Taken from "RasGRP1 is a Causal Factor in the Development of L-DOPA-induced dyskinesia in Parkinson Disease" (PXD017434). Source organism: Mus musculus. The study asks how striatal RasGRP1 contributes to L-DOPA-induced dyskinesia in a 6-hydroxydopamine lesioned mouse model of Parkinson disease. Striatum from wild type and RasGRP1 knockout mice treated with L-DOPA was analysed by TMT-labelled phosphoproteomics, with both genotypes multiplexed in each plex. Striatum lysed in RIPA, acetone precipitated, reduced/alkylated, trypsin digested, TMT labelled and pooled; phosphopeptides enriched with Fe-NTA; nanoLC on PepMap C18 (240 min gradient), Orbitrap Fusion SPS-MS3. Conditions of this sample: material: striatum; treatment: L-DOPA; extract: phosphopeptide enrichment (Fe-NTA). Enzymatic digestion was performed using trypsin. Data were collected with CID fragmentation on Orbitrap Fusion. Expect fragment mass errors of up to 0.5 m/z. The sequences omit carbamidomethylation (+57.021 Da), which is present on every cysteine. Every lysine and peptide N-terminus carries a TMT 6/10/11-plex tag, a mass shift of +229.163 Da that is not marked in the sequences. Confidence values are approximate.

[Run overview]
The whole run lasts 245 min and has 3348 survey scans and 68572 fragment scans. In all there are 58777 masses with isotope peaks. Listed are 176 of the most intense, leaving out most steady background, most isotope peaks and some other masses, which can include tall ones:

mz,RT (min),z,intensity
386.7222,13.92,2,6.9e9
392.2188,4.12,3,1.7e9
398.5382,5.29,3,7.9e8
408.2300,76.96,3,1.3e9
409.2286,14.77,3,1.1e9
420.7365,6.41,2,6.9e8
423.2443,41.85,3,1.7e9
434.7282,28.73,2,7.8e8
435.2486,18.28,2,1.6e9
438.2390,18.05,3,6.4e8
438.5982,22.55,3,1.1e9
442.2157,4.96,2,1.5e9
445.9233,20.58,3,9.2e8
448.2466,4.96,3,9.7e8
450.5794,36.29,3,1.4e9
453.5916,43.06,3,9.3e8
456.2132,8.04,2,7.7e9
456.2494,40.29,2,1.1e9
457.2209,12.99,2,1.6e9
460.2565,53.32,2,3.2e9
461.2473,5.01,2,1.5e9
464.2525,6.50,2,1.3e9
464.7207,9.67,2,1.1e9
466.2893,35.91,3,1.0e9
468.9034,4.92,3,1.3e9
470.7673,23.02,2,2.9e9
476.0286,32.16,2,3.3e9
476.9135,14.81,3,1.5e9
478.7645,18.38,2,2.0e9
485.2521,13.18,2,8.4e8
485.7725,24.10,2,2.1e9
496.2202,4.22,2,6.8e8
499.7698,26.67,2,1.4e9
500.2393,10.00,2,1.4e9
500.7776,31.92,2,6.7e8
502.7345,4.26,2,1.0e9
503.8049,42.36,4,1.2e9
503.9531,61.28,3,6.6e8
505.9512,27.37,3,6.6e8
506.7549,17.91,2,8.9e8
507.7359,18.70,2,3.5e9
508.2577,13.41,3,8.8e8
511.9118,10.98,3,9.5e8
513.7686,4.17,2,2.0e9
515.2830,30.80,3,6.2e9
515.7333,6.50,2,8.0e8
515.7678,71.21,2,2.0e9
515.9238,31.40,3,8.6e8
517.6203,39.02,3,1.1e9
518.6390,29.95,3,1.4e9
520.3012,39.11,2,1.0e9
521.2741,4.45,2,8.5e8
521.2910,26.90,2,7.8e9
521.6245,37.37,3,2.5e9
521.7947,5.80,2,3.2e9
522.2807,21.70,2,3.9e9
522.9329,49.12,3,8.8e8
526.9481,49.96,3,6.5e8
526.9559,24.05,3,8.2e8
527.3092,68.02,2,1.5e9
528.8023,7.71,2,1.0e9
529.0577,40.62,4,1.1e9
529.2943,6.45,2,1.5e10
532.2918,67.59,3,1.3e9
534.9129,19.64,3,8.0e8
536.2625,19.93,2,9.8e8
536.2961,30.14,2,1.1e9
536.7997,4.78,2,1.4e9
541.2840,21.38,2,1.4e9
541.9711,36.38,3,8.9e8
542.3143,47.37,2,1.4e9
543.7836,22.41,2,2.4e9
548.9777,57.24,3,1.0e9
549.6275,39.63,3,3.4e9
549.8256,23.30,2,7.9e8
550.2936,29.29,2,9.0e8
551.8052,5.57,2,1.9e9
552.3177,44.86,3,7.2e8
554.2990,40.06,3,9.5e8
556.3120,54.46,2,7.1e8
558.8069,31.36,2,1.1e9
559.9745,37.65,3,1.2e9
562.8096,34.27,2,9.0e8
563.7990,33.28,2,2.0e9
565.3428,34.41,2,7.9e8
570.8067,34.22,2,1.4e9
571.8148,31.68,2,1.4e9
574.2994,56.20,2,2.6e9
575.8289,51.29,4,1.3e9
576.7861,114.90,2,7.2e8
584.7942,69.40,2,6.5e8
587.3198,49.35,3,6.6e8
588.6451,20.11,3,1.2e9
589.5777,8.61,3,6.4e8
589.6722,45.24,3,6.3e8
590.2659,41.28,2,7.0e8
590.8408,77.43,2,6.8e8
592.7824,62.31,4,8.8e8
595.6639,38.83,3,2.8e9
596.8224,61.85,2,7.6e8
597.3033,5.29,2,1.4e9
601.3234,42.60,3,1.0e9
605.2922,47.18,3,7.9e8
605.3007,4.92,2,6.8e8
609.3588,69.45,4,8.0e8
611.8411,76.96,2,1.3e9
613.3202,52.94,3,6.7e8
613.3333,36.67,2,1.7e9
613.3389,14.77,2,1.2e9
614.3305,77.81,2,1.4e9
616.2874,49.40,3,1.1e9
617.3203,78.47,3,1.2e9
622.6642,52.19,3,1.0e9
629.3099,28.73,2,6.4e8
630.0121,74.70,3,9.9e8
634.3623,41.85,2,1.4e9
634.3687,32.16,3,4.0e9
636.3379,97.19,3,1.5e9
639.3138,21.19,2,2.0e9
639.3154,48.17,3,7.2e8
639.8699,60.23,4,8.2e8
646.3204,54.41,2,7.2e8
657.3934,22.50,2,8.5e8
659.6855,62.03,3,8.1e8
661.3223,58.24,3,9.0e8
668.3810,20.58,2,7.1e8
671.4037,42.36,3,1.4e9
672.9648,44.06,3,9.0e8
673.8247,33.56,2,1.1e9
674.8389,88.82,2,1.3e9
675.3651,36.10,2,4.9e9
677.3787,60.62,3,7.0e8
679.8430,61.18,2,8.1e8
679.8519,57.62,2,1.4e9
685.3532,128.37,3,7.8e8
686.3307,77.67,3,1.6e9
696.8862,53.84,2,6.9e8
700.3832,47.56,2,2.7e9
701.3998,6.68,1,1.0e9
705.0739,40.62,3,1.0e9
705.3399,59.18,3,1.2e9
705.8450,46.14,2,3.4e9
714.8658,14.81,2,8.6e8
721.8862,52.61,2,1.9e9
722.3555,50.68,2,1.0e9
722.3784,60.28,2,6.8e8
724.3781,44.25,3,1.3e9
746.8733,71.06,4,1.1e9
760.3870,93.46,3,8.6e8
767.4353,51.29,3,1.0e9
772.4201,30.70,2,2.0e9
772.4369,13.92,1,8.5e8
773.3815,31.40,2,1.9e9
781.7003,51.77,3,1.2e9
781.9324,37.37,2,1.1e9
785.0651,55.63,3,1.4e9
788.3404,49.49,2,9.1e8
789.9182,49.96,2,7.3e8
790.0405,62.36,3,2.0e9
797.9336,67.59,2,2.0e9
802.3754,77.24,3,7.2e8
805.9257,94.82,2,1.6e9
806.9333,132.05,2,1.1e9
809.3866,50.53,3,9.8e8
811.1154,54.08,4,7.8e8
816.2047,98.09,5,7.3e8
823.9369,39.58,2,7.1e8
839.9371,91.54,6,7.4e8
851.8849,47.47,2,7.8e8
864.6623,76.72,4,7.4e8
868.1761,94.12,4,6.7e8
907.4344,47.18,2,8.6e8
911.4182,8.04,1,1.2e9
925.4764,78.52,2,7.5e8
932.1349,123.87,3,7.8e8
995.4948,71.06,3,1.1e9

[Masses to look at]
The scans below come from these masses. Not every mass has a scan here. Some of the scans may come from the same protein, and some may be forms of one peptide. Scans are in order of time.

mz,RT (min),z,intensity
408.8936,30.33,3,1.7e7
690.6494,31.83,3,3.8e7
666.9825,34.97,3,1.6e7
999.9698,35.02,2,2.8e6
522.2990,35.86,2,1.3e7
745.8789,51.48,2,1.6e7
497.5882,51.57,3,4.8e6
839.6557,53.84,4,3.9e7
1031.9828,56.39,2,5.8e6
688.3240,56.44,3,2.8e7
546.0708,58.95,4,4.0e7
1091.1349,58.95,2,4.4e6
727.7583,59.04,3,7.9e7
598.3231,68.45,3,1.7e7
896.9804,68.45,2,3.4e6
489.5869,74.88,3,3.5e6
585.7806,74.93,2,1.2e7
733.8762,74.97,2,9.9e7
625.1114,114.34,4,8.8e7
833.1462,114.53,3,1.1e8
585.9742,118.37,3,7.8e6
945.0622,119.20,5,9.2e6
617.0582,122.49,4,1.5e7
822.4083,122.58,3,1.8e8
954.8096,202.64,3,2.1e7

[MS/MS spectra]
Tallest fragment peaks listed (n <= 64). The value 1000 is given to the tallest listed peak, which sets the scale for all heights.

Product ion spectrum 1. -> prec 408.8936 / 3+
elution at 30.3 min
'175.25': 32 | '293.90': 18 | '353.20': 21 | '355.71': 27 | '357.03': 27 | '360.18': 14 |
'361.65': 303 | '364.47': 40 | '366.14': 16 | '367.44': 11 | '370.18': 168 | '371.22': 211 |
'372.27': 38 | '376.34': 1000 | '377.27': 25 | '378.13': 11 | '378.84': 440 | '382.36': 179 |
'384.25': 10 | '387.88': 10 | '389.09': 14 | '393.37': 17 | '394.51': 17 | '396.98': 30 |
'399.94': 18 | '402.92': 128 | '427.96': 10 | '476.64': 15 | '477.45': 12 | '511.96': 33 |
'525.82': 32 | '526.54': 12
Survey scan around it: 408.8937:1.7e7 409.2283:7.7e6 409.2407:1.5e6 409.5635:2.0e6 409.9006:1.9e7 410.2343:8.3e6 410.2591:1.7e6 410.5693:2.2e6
Ion assignments: y1+ 175.25, y3+ 371.22, b7++ 525.82, y3-H2O+ 353.20, b5-H3PO4++ 378.84, prec-H3PO4+++ 376.34, prec-H2O+++ 402.92, y3+ isotope 372.27
Top candidate: RLSTS[+79.9663]PVR (30%) or other (70%)
Source protein: Band 4.1-like protein 3 (Epb41l3, Q9WV92), if the peptide is right

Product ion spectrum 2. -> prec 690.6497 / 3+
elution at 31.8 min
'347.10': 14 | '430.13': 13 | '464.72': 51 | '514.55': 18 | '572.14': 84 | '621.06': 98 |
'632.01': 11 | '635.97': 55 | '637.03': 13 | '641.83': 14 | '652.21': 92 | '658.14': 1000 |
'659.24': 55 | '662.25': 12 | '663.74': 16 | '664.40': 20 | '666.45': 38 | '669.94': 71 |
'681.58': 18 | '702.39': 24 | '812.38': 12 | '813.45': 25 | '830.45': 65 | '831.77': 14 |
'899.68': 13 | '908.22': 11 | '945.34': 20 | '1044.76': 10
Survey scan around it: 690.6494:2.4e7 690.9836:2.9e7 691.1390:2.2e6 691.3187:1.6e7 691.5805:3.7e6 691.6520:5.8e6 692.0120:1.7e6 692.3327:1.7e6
Ion assignments: y6+ 702.39, y7+ 830.45, b8++ 621.06, b8-H3PO4++ 572.14, b9-H3PO4++ 635.97, prec-H3PO4+++ 658.14
Top candidate: SERQES[+79.9663]VDQPEETAR (70%) or S[+79.9663]ERQESVDQPEETAR (25%)
Source protein: Spectrin beta chain (Sptbn4, Q8VIE5)

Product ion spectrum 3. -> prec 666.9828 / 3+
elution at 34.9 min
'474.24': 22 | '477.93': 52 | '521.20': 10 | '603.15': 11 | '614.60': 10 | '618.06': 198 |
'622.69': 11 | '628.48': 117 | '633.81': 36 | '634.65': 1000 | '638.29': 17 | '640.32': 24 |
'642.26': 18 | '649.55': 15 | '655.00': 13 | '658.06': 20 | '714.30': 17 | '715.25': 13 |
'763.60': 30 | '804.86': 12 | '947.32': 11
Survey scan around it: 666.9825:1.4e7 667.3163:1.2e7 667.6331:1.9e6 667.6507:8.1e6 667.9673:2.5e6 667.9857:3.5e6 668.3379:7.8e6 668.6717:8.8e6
Ion assignments: b3+ 628.48, b10++ 763.60, b6-H3PO4++ 477.93, prec-H3PO4+++ 634.65
Top candidate: IERQES[+79.9663]SEQETPTR (90%) or IERQESS[+79.9663]EQETPTR (10%)
Source protein: Spectrin beta chain (Sptbn4, Q8VIE5)

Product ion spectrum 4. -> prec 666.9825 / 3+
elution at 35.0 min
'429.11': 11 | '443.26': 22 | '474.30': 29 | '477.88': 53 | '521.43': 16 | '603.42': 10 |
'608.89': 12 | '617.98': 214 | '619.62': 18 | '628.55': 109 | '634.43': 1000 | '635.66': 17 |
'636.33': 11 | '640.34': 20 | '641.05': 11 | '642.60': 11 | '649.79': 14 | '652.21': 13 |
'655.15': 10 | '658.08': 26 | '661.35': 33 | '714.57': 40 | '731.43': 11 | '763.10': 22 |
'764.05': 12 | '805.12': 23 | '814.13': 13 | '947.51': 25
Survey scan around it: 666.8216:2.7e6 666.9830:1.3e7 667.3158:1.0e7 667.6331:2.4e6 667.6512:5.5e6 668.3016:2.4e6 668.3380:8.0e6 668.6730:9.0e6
Ion assignments: y8+ 947.51, b3+ 628.55, b5++ 443.26, b6-H3PO4++ 477.88, b10-H3PO4++ 714.57, b11-H2O++ 805.12, prec-H3PO4+++ 634.43, prec-H2O+++ 661.35
Top candidate: IERQES[+79.9663]SEQETPTR (95%) or IERQESS[+79.9663]EQETPTR (5%)
Source protein: Spectrin beta chain (Sptbn4, Q8VIE5)

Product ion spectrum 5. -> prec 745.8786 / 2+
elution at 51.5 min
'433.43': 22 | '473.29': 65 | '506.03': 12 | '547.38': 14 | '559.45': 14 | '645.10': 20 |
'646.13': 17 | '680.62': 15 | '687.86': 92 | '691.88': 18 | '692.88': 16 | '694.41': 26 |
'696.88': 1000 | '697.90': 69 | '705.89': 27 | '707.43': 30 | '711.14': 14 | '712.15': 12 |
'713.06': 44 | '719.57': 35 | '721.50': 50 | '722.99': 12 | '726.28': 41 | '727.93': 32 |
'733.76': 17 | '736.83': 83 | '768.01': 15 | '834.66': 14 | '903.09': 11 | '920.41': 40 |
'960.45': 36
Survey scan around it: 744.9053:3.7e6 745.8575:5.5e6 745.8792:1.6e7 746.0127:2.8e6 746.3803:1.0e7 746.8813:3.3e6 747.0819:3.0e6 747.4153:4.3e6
Ion assignments: y2+ 433.43, b5+ 721.50, y4-H3PO4+ 559.45, b8-H3PO4+ 960.45, prec-H3PO4++ 696.88, prec-H2O++ 736.83
Top candidate: STESSIGS[+79.9663]GK (85%) or other (15%)
Source protein: Adhesion G protein-coupled receptor L3 (Adgrl3, Q80TS3)

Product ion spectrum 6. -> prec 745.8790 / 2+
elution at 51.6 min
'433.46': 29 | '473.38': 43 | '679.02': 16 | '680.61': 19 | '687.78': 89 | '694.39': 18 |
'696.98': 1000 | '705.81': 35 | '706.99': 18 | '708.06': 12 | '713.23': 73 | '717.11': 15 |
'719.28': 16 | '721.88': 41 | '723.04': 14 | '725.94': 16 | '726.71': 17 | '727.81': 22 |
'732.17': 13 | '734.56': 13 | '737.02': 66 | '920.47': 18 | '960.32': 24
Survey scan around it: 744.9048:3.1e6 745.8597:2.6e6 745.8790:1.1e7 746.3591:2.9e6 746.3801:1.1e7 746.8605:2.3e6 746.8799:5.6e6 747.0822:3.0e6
Ion assignments: y2+ 433.46, b8-H3PO4+ 960.32, prec-H3PO4++ 696.98, prec-H2O++ 737.02
Top candidate: STESS[+79.9663]IGSGK (15%) or STES[+79.9663]SIGSGK (15%) or STESSIGS[+79.9663]GK (15%) or S[+79.9663]TESSIGSGK (10%) or other (45%)
Source protein: Adhesion G protein-coupled receptor L3 (Adgrl3, Q80TS3), if the peptide is right

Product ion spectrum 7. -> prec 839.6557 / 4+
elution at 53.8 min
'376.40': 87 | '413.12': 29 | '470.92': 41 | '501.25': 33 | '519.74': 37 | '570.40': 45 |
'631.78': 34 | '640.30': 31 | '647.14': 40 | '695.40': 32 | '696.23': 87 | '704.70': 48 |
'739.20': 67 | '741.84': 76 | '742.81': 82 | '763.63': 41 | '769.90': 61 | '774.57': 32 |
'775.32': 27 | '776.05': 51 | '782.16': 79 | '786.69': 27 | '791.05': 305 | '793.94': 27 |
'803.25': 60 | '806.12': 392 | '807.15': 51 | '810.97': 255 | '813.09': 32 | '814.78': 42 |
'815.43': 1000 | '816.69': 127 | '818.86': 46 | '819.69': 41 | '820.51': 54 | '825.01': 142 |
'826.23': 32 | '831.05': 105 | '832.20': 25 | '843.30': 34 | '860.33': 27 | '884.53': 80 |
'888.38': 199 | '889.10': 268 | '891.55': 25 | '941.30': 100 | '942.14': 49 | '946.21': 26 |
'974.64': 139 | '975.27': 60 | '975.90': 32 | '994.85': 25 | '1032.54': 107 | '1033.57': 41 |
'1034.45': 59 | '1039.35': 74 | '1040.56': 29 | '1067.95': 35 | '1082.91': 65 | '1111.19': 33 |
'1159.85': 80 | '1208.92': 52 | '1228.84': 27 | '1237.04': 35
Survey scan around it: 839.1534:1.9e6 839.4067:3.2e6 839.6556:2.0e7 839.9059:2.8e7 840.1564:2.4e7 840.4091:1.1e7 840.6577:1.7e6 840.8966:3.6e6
Ion assignments: y1+ 376.40, y9+ 1032.54, y15++ 888.38, y16++ 946.21, y17++ 974.64, y20++ 1111.19, y21++ 1159.85, y22+++ 806.12, y23+++ 825.01, b2+ 501.25, b5+ 884.53, b6+ 941.30, b13++ 791.05, b3-H3PO4+ 570.40, b7-H3PO4++ 470.92, b13-H3PO4++ 741.84, b17-H3PO4++ 891.55, b19-H3PO4+++ 742.81, prec-H3PO4++++ 815.43, b6+ isotope 942.14, y9+ isotope 1033.57
Top candidate: RDS[+79.9663]SEGPPGSEGDGGGQSKPSSGGGVDK (65%) or RDSS[+79.9663]EGPPGSEGDGGGQSKPSSGGGVDK (30%)
Source protein: SNF-related serine/threonine-protein kinase (Snrk, Q8VDU5)

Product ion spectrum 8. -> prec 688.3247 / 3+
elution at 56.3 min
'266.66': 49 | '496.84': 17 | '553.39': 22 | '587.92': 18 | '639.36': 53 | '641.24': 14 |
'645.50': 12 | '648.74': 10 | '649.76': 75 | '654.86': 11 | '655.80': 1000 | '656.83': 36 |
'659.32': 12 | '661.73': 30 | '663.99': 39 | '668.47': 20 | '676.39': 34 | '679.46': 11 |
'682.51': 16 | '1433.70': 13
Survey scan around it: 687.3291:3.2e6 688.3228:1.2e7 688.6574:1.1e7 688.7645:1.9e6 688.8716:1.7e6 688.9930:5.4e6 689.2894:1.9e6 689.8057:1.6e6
Ion assignments: y2++ 266.66, y7++ 553.39, b4+ 676.39, b11-H3PO4+ 1433.70, prec-H3PO4+++ 655.80
Top candidate: DTTEDS[+79.9663]ITEDDKR (90%)
Source protein: Overexpressed in colon carcinoma 1 protein homolog (P0C913)

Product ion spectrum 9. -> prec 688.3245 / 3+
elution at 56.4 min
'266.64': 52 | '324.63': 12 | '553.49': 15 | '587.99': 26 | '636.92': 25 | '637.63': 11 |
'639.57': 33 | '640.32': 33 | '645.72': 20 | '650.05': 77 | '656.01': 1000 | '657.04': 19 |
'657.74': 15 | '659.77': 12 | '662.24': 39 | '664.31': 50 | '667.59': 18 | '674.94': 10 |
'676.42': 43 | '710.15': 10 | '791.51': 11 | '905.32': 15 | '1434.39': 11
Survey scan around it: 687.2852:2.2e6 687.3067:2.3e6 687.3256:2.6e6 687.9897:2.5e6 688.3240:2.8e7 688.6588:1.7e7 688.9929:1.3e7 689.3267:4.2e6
Ion assignments: y2++ 266.64, y8++ 636.92, b4+ 676.42, y8-H3PO4++ 587.99, prec-H3PO4+++ 656.01
Top candidate: DTTEDS[+79.9663]ITEDDKR (85%) or DTTEDSIT[+79.9663]EDDKR (10%)
Source protein: Overexpressed in colon carcinoma 1 protein homolog (P0C913)

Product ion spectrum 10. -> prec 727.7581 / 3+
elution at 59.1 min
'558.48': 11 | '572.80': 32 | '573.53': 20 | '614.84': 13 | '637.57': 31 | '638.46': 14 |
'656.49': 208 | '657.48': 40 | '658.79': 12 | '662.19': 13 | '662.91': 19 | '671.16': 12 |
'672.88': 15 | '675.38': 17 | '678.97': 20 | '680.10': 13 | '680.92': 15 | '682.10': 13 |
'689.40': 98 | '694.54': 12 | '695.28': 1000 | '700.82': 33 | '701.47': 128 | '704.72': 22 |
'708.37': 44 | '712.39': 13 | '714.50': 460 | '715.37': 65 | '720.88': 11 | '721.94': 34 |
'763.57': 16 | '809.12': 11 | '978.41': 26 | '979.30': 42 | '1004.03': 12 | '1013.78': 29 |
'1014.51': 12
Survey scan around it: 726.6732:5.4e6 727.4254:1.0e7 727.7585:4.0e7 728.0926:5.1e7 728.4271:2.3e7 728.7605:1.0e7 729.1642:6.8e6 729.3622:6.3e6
Ion assignments: y6+ 656.49, b4++ 572.80, b5++ 637.57, b7-H3PO4++ 714.50, prec-H3PO4+++ 695.28, prec-H2O+++ 721.94, y6+ isotope 657.48
Top candidate: KKAEEAT[+79.9663]PVTALR (90%)
Source protein: Band 4.1-like protein 3 (Epb41l3, Q9WV92)

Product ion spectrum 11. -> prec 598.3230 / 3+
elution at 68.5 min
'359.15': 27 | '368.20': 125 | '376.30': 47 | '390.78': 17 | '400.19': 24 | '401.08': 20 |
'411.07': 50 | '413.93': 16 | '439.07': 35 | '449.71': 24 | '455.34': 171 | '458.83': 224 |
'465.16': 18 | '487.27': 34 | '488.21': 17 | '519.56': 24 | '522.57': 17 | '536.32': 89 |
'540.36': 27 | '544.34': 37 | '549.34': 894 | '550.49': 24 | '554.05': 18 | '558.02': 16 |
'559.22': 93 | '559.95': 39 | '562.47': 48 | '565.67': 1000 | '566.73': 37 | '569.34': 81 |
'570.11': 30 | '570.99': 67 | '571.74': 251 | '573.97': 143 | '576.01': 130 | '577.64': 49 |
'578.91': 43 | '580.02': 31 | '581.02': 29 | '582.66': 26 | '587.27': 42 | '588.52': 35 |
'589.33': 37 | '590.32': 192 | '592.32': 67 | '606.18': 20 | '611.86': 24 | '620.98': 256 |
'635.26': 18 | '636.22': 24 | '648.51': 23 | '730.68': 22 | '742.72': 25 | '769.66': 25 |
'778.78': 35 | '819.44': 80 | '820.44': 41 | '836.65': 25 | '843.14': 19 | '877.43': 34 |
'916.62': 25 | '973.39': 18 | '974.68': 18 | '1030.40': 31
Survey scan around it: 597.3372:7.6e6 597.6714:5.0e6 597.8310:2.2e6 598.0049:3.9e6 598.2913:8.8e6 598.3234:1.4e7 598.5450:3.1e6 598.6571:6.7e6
Ion assignments: y1+ 376.30, y5+ 819.44, y6+ 916.62, y6++ 458.83, b6+ 877.43, b2-H3PO4+ 455.34, y2+ or b8++ 536.32, prec-H3PO4+++ 565.67
Top candidate: RS[+79.9663]PLGGPPSVCK (99%)
Source protein: 3',5'-cyclic-AMP phosphodiesterase 4A (Pde4a, O89084)

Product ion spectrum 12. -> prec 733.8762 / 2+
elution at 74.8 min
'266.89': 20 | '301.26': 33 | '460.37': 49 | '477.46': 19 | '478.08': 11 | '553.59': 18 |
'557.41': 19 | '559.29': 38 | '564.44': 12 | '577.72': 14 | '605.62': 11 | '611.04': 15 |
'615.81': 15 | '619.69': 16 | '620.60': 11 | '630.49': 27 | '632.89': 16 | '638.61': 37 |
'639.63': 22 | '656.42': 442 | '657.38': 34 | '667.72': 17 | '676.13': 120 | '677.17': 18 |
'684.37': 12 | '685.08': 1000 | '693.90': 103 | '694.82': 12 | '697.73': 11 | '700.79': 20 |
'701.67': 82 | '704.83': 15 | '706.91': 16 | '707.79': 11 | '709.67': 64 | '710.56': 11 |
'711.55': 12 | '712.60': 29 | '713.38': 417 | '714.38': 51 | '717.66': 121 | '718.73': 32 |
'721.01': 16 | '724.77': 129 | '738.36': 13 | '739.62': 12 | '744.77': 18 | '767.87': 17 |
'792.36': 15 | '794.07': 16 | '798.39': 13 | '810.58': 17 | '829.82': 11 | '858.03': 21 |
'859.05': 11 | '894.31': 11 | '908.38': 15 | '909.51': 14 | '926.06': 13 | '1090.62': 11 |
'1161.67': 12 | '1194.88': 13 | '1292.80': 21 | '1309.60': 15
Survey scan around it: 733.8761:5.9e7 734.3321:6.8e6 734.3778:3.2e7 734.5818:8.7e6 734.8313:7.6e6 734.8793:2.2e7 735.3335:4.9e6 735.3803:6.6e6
Ion assignments: y4+ 460.37, y6+ 656.42, b1+ 301.26, b3+ 559.29, b4+ 630.49, b10+ 1292.80, b5-H3PO4+ 713.38, b7-H3PO4+ 909.51, prec-H3PO4++ 685.08, prec-H2O++ 724.77, y6+ isotope 657.38, b5-H3PO4+ isotope 714.38
Top candidate: AEEAT[+79.9663]PVTALR (99%)
Source protein: Band 4.1-like protein 3 (Epb41l3, Q9WV92)

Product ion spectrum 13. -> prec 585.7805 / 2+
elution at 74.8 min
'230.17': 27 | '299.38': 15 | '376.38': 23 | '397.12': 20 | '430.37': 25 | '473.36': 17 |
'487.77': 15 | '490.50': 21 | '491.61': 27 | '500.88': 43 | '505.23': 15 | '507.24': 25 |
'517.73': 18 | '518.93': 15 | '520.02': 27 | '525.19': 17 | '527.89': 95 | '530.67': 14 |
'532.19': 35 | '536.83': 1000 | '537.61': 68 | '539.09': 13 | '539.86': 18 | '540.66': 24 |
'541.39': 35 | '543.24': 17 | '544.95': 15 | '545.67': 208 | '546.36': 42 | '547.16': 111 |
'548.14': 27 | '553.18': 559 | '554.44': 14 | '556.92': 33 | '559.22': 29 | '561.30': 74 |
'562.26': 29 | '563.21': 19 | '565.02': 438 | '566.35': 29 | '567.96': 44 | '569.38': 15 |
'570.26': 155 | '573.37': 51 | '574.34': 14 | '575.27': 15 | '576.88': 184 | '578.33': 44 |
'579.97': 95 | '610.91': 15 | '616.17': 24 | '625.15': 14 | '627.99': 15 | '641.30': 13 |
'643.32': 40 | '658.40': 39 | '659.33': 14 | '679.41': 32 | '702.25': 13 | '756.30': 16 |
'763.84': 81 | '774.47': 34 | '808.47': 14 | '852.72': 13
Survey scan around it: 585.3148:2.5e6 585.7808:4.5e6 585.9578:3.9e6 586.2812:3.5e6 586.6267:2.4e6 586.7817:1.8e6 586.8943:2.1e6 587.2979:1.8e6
Ion assignments: y5+ 546.36, y6+ 643.32, y7+ 774.47, b2-H3PO4+ 430.37, b4-H3PO4+ 641.30, prec-H3PO4++ 536.83, prec-H2O++ 576.88
Top candidate: S[+79.9663]MPNLGSR (99%)
Source protein: Adhesion G protein-coupled receptor L3 (Adgrl3, Q80TS3)

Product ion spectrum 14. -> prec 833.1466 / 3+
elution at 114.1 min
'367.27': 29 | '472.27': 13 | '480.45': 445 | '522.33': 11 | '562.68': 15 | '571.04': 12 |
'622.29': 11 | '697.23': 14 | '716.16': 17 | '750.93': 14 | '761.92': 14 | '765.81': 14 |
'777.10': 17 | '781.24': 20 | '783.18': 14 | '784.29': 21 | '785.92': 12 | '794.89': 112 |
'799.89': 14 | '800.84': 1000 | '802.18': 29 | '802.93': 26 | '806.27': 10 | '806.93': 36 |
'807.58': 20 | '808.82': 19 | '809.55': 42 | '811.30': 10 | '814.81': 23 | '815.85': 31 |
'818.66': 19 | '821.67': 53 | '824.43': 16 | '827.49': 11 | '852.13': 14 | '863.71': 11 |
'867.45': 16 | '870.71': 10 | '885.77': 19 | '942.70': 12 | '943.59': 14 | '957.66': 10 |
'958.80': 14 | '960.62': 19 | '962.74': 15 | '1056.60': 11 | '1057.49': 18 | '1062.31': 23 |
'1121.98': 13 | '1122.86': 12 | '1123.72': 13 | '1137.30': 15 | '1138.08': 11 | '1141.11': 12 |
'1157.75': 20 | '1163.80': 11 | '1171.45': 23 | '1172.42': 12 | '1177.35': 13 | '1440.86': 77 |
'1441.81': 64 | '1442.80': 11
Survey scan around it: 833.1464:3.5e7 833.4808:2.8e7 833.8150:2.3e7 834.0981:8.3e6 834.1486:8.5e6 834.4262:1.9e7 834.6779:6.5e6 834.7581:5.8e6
Ion assignments: y2++ 367.27, y4++ 480.45, b12-H3PO4+ 1440.86, b13-H2O++ 809.55, prec-H3PO4+++ 800.84
Top candidate: GISQTNLITTVT[+79.9663]PEKK (95%)
Source protein: Band 4.1-like protein 3 (Epb41l3, Q9WV92)

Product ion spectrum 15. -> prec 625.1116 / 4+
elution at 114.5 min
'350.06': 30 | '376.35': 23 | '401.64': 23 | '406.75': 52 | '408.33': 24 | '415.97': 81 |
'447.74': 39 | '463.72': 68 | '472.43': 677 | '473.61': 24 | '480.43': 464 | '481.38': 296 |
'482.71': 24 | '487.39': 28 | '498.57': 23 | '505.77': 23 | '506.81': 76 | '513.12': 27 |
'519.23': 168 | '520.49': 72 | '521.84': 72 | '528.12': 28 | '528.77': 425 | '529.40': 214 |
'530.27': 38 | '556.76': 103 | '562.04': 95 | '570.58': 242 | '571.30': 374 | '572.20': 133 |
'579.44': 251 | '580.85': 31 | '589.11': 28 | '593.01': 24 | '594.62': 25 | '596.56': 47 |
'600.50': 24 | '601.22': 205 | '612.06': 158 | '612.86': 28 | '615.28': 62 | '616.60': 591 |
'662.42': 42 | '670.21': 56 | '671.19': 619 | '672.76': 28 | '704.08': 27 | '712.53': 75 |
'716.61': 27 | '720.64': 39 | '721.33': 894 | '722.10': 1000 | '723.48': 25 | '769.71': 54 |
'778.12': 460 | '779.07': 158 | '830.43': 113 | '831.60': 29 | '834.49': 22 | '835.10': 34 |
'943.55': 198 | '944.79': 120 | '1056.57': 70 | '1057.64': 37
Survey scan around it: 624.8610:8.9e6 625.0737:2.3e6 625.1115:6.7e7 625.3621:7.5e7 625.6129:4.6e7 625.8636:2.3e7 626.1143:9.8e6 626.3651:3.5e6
Ion assignments: y1+ 376.35, y4++ 480.43, y8++ 721.33, y9++ 778.12, y9+++ 519.23, y10+++ 556.76, b3+ 487.39, b4+ 615.28, b6+ 830.43, b6++ 415.97, b7+ 943.55, b7++ 472.43, b8+ 1056.57, b8++ 528.77, b9++ 579.44, y5-H3PO4++ 521.84, y6-H3PO4++ or y5++ 571.30, y13+++ or y7++ 671.19, b6+ isotope 831.60, b8+ isotope 1057.64
Top candidate: GISQTNLITTVT[+79.9663]PEKK (98%)
Source protein: Band 4.1-like protein 3 (Epb41l3, Q9WV92)

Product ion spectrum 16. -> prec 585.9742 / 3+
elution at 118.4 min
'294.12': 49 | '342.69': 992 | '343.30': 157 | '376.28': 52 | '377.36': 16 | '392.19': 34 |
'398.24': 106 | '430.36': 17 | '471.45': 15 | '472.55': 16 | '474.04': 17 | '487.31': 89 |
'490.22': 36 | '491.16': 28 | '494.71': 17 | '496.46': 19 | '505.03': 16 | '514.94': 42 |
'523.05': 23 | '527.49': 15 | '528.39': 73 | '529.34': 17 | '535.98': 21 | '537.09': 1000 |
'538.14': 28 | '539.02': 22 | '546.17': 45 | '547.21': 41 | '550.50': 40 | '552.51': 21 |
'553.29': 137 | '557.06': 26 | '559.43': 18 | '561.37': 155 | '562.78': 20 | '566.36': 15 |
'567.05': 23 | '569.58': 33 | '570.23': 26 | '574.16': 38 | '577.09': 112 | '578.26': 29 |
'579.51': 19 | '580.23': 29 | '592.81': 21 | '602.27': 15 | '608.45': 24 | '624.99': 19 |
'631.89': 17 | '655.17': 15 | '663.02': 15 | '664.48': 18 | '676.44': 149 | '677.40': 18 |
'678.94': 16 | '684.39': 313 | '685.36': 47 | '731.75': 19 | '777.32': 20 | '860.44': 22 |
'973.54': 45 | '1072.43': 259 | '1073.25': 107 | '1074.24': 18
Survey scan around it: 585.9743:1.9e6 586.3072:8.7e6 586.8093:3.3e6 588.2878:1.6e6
Ion assignments: y1+ 376.28, y2+ 490.22, y3++ 294.12, y4+ 684.39, y4++ 342.69, y5++ 392.19, y9++ 608.45, b6+ 860.44, b7++ 487.31, b8+ 1072.43, b8++ 537.09, prec-H3PO4+++ 553.29, y1+ isotope 377.36, y4+ isotope 685.36, b8+ isotope 1073.25
Top candidate: GS[+79.9663]SDGFIVPPNK (50%) or GSS[+79.9663]DGFIVPPNK (45%)
Source protein: Adhesion G protein-coupled receptor L3 (Adgrl3, Q80TS3)

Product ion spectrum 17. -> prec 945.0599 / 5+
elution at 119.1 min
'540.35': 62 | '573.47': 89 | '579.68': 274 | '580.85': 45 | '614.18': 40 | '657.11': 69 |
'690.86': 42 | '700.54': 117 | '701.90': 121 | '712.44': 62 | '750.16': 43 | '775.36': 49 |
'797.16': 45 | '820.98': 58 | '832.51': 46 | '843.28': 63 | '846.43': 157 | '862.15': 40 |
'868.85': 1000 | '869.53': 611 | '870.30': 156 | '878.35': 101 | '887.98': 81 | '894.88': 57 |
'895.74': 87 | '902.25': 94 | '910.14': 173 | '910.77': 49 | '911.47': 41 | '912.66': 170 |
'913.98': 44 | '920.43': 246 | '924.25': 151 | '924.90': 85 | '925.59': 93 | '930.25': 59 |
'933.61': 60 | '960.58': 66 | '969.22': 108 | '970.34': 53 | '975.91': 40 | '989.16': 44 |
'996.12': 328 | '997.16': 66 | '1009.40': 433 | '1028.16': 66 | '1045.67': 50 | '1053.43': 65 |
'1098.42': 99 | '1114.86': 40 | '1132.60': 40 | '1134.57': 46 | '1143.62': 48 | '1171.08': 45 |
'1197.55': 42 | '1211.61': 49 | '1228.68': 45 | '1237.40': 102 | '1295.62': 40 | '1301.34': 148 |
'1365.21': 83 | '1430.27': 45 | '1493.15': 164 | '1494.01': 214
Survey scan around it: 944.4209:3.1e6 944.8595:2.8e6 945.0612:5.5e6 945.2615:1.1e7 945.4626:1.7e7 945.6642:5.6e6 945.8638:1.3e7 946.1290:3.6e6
Ion assignments: y4+ 712.44, y8+ 1197.55, y13++ 868.85, b6+ 700.54, b17++ 1009.40, b21++ 1237.40, b22++ 1301.34, b4-H2O+ 540.35, b11-H3PO4+ 1211.61, b16-H3PO4++ 895.74, b14++ or b15-H3PO4++ 846.43, b23++ or y33+++ 1365.21, b25++ or b26-H3PO4++ 1493.15, prec-H3PO4^5 925.59
Top candidate: LSAGAAPSEES[+79.9663]PERPVEPTEEQQQQPPTEDPQFLHQAK (65%) or LSAGAAPS[+79.9663]EESPERPVEPTEEQQQQPPTEDPQFLHQAK (15%) or LS[+79.9663]AGAAPSEESPERPVEPTEEQQQQPPTEDPQFLHQAK (10%)
Source protein: Synapse-associated protein 1 (Syap1, Q9D5V6)

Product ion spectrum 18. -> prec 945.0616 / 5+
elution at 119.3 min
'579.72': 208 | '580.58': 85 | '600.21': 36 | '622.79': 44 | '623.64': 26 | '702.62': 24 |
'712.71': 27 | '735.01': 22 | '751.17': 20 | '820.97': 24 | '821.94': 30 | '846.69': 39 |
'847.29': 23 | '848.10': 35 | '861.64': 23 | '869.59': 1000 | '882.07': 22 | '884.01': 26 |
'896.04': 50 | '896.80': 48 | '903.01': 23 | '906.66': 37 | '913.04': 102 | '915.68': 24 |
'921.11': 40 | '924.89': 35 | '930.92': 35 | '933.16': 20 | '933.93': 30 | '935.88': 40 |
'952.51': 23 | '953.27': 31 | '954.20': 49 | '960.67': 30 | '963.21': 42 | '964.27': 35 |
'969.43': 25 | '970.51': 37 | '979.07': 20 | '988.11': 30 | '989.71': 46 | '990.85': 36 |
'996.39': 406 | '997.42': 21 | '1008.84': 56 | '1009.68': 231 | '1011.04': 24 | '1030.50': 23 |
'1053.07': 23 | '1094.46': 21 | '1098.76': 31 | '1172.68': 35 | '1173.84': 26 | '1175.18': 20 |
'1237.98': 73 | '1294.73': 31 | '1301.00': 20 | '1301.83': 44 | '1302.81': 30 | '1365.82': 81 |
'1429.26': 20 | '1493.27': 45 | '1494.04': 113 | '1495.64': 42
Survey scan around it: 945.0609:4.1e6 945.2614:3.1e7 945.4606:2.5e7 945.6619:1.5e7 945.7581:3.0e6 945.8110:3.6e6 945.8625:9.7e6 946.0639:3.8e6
Ion assignments: b20++ 1172.68, y9-H2O+ 1294.73
Top candidate: LSAGAAPSEES[+79.9663]PERPVEPTEEQQQQPPTEDPQFLHQAK (40%) or LSAGAAPS[+79.9663]EESPERPVEPTEEQQQQPPTEDPQFLHQAK (10%) or other (50%)
Source protein: Synapse-associated protein 1 (Syap1, Q9D5V6), if the peptide is right

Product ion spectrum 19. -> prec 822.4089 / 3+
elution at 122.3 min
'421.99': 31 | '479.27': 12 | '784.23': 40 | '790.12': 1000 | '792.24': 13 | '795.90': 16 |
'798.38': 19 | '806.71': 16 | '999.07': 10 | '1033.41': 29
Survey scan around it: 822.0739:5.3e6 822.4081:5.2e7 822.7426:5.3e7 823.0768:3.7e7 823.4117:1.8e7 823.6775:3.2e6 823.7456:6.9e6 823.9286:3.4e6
Ion assignments: y5-H3PO4++ 421.99, b13-H3PO4++ 1033.41, prec-H3PO4+++ 790.12
Top candidate: QLEYQQFEDDKLS[+79.9663]QR (55%) or other (45%)
Source protein: Band 4.1-like protein 3 (Epb41l3, Q9WV92), if the peptide is right

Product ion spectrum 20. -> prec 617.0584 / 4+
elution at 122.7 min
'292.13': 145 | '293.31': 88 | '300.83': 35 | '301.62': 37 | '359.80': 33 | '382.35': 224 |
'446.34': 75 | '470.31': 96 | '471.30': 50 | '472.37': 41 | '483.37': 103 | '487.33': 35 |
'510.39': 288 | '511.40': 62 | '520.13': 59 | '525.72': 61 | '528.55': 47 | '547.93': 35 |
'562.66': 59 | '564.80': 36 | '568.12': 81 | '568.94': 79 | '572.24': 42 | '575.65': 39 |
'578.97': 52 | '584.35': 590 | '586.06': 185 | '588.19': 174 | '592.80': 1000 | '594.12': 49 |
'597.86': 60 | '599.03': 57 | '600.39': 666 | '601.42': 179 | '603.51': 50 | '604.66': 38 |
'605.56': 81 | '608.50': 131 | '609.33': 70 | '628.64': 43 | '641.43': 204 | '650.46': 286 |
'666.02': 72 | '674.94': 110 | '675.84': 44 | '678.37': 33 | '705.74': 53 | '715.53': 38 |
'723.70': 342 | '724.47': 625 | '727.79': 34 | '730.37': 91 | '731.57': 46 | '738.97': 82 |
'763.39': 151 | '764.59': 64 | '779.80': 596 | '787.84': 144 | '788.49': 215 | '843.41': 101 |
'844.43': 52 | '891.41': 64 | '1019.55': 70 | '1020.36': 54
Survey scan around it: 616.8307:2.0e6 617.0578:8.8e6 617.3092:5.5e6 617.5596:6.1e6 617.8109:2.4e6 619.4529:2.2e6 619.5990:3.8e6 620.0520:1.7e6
Ion assignments: y3+ 470.31, y4++ 292.13, y7++ 586.06, y8++ 650.46, y9++ 723.70, y10++ 787.84, b3+ 600.39, b4++ 382.35, b5+ 891.41, b6+ 1019.55, b6++ 510.39, y8-H2O++ 641.43, y9-H3PO4++ 674.94, y10-H3PO4++ 738.97, b4+ or b10++ 763.39, prec-H3PO4++++ 592.80, b3+ isotope 601.42, b6+ isotope 1020.36
Top candidate: QLEYQQFEDDKLS[+79.9663]QR (99%)
Source protein: Band 4.1-like protein 3 (Epb41l3, Q9WV92)

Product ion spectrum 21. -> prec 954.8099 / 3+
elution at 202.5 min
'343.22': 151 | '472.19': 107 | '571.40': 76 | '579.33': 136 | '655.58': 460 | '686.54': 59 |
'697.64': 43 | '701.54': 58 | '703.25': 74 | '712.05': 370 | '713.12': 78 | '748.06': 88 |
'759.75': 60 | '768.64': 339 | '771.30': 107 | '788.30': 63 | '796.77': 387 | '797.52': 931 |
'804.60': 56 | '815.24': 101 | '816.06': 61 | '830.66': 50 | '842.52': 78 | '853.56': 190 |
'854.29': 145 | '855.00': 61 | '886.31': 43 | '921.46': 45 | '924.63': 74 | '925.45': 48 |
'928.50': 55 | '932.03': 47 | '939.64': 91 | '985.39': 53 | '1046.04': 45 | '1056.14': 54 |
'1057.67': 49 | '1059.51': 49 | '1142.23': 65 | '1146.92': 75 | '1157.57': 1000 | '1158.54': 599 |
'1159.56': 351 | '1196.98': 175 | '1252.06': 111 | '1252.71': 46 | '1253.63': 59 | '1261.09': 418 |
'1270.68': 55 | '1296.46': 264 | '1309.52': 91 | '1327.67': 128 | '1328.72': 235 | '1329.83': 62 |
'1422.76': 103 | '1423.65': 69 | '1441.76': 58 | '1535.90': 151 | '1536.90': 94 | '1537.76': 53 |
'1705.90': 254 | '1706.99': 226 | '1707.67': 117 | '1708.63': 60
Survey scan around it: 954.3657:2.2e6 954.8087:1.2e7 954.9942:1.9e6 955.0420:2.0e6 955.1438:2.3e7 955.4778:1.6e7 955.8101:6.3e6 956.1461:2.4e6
Ion assignments: y3+ 343.22, y4+ 472.19, y5+ 571.40, y7+ 771.30, y8+ 842.52, y11+ 1157.57, y11++ 579.33, y12+ 1270.68, y13+ 1327.67, b10+ 1309.52, b12++ 768.64, b13++ 796.77, b14+ 1705.90, b14++ 853.56, b22++ 1261.09, b23++ 1296.46, y12-NH3+ 1253.63, b13-H3PO4++ 748.06, b14-H3PO4++ 804.60, y13-H2O++ or b10++ 655.58, y14-H2O++ or b11++ 712.05, b22-H2O++ or b22-NH3++ 1252.06, b11+ or y14-H2O+ 1422.76, b12+ or y15-H2O+ 1535.90, y11+ isotope 1158.54, b14+ isotope 1706.99
Top candidate: TLS[+79.9663]PSEEAQGLLGLPSMAAEVEAPR (75%) or TLSPS[+79.9663]EEAQGLLGLPSMAAEVEAPR (20%) or T[+79.9663]LSPSEEAQGLLGLPSMAAEVEAPR (5%)
Source protein: 3',5'-cyclic-AMP phosphodiesterase 4A (Pde4a, O89084)

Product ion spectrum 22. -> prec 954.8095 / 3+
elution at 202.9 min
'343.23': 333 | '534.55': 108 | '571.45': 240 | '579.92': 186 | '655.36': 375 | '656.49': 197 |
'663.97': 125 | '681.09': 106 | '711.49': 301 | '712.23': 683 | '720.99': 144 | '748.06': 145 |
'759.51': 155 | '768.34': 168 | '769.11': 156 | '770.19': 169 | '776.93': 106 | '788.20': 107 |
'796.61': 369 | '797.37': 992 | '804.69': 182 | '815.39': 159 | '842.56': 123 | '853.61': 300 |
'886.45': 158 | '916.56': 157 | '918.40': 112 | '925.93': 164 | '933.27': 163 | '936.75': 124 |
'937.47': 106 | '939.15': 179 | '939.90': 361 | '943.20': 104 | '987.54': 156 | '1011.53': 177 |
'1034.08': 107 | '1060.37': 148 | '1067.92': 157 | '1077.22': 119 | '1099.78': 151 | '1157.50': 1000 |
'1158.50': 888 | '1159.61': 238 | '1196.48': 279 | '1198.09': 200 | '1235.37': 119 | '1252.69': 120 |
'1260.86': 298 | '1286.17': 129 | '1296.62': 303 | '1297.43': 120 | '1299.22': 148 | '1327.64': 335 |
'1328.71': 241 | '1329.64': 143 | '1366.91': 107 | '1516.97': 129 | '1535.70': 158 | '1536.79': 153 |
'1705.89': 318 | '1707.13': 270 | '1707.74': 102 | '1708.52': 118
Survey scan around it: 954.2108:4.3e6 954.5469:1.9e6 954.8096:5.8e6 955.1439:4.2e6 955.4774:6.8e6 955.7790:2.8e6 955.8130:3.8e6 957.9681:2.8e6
Ion assignments: y3+ 343.23, y5+ 571.45, y8+ 842.56, y11+ 1157.50, y13+ 1327.64, y14++ 720.99, b12+ 1535.70, b13++ 797.37, b14+ 1705.89, b14++ 853.61, b22++ 1260.86, b23++ 1296.62, b12-H2O++ 759.51, b13-H3PO4++ 748.06, b14-H3PO4++ 804.69, b10++ or y13-H2O++ 655.36, b12++ or y15-H2O++ 768.34, b9+ or y12-H2O+ 1252.69, y11+ isotope 1158.50, y13+ isotope 1328.71, b12+ isotope 1536.79
Top candidate: TLS[+79.9663]PSEEAQGLLGLPSMAAEVEAPR (65%) or TLSPS[+79.9663]EEAQGLLGLPSMAAEVEAPR (20%) or other (15%)
Source protein: 3',5'-cyclic-AMP phosphodiesterase 4A (Pde4a, O89084)

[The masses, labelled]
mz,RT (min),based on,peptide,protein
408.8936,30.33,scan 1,RLSTS[+79.9663]PVR (only a guess),"Epb41l3, if the peptide is right"
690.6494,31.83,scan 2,SERQES[+79.9663]VDQPEETAR (site uncertain),Sptbn4
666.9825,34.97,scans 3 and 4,IERQES[+79.9663]SEQETPTR (site uncertain),Sptbn4
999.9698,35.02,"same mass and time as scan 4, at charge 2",IERQES[+79.9663]SEQETPTR (site uncertain),Sptbn4
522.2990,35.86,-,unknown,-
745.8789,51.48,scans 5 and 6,STESSIGS[+79.9663]GK,Adgrl3
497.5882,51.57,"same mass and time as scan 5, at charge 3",STESSIGS[+79.9663]GK,Adgrl3
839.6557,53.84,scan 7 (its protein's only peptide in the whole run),RDS[+79.9663]SEGPPGSEGDGGGQSKPSSGGGVDK (site uncertain),Snrk (rests on one peptide)
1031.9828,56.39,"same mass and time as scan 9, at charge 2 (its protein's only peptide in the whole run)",DTTEDS[+79.9663]ITEDDKR (site uncertain),Overexpressed in colon carcinoma 1 protein homolog (P0C913) (rests on one peptide)
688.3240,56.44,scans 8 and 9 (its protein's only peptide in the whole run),DTTEDS[+79.9663]ITEDDKR,Overexpressed in colon carcinoma 1 protein homolog (P0C913) (rests on one peptide)
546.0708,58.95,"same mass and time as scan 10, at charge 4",KKAEEAT[+79.9663]PVTALR,Epb41l3
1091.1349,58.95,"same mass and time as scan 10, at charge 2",KKAEEAT[+79.9663]PVTALR,Epb41l3
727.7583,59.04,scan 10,KKAEEAT[+79.9663]PVTALR,Epb41l3
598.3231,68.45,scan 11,RS[+79.9663]PLGGPPSVCK,Pde4a
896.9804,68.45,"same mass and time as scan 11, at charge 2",RS[+79.9663]PLGGPPSVCK,Pde4a
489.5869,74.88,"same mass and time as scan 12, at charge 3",AEEAT[+79.9663]PVTALR,Epb41l3
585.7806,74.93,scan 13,S[+79.9663]MPNLGSR,Adgrl3
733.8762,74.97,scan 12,AEEAT[+79.9663]PVTALR,Epb41l3
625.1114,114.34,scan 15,GISQTNLITTVT[+79.9663]PEKK,Epb41l3
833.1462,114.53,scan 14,GISQTNLITTVT[+79.9663]PEKK,Epb41l3
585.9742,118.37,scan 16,GS[+79.9663]SDGFIVPPNK (site uncertain),Adgrl3
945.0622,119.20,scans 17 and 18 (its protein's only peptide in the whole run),LSAGAAPSEES[+79.9663]PERPVEPTEEQQQQPPTEDPQFLHQAK (site uncertain),Syap1 (rests on one peptide)
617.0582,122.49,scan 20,QLEYQQFEDDKLS[+79.9663]QR,Epb41l3
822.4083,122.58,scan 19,QLEYQQFEDDKLS[+79.9663]QR (uncertain),"Epb41l3, if the peptide is right"
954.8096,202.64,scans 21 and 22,TLS[+79.9663]PSEEAQGLLGLPSMAAEVEAPR (site uncertain),Pde4a

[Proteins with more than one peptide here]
- Scans 2, 3 and 4: 2 peptides of Spectrin beta chain (Sptbn4, Q8VIE5). These scans cover residues 2245-2259 and 2296-2309 of its 2561 residues.
- Scans 5, 13 and 16: 3 peptides of Adhesion G protein-coupled receptor L3 (Adgrl3, Q80TS3). These scans cover residues 1215-1224, 1485-1492 and 1507-1518 of its 1537 residues. Scan 6 may belong here too.
- Scans 10, 12, 14, 15 and 20: 4 peptides of Band 4.1-like protein 3 (Epb41l3, Q9WV92). These scans cover residues 84-98, 484-499 and 512-524 of its 929 residues. Scans 1 and 19 may belong here too.
- Scans 11, 21 and 22: 2 peptides of 3',5'-cyclic-AMP phosphodiesterase 4A (Pde4a, O89084). These scans cover residues 203-214 and 784-808 of its 844 residues.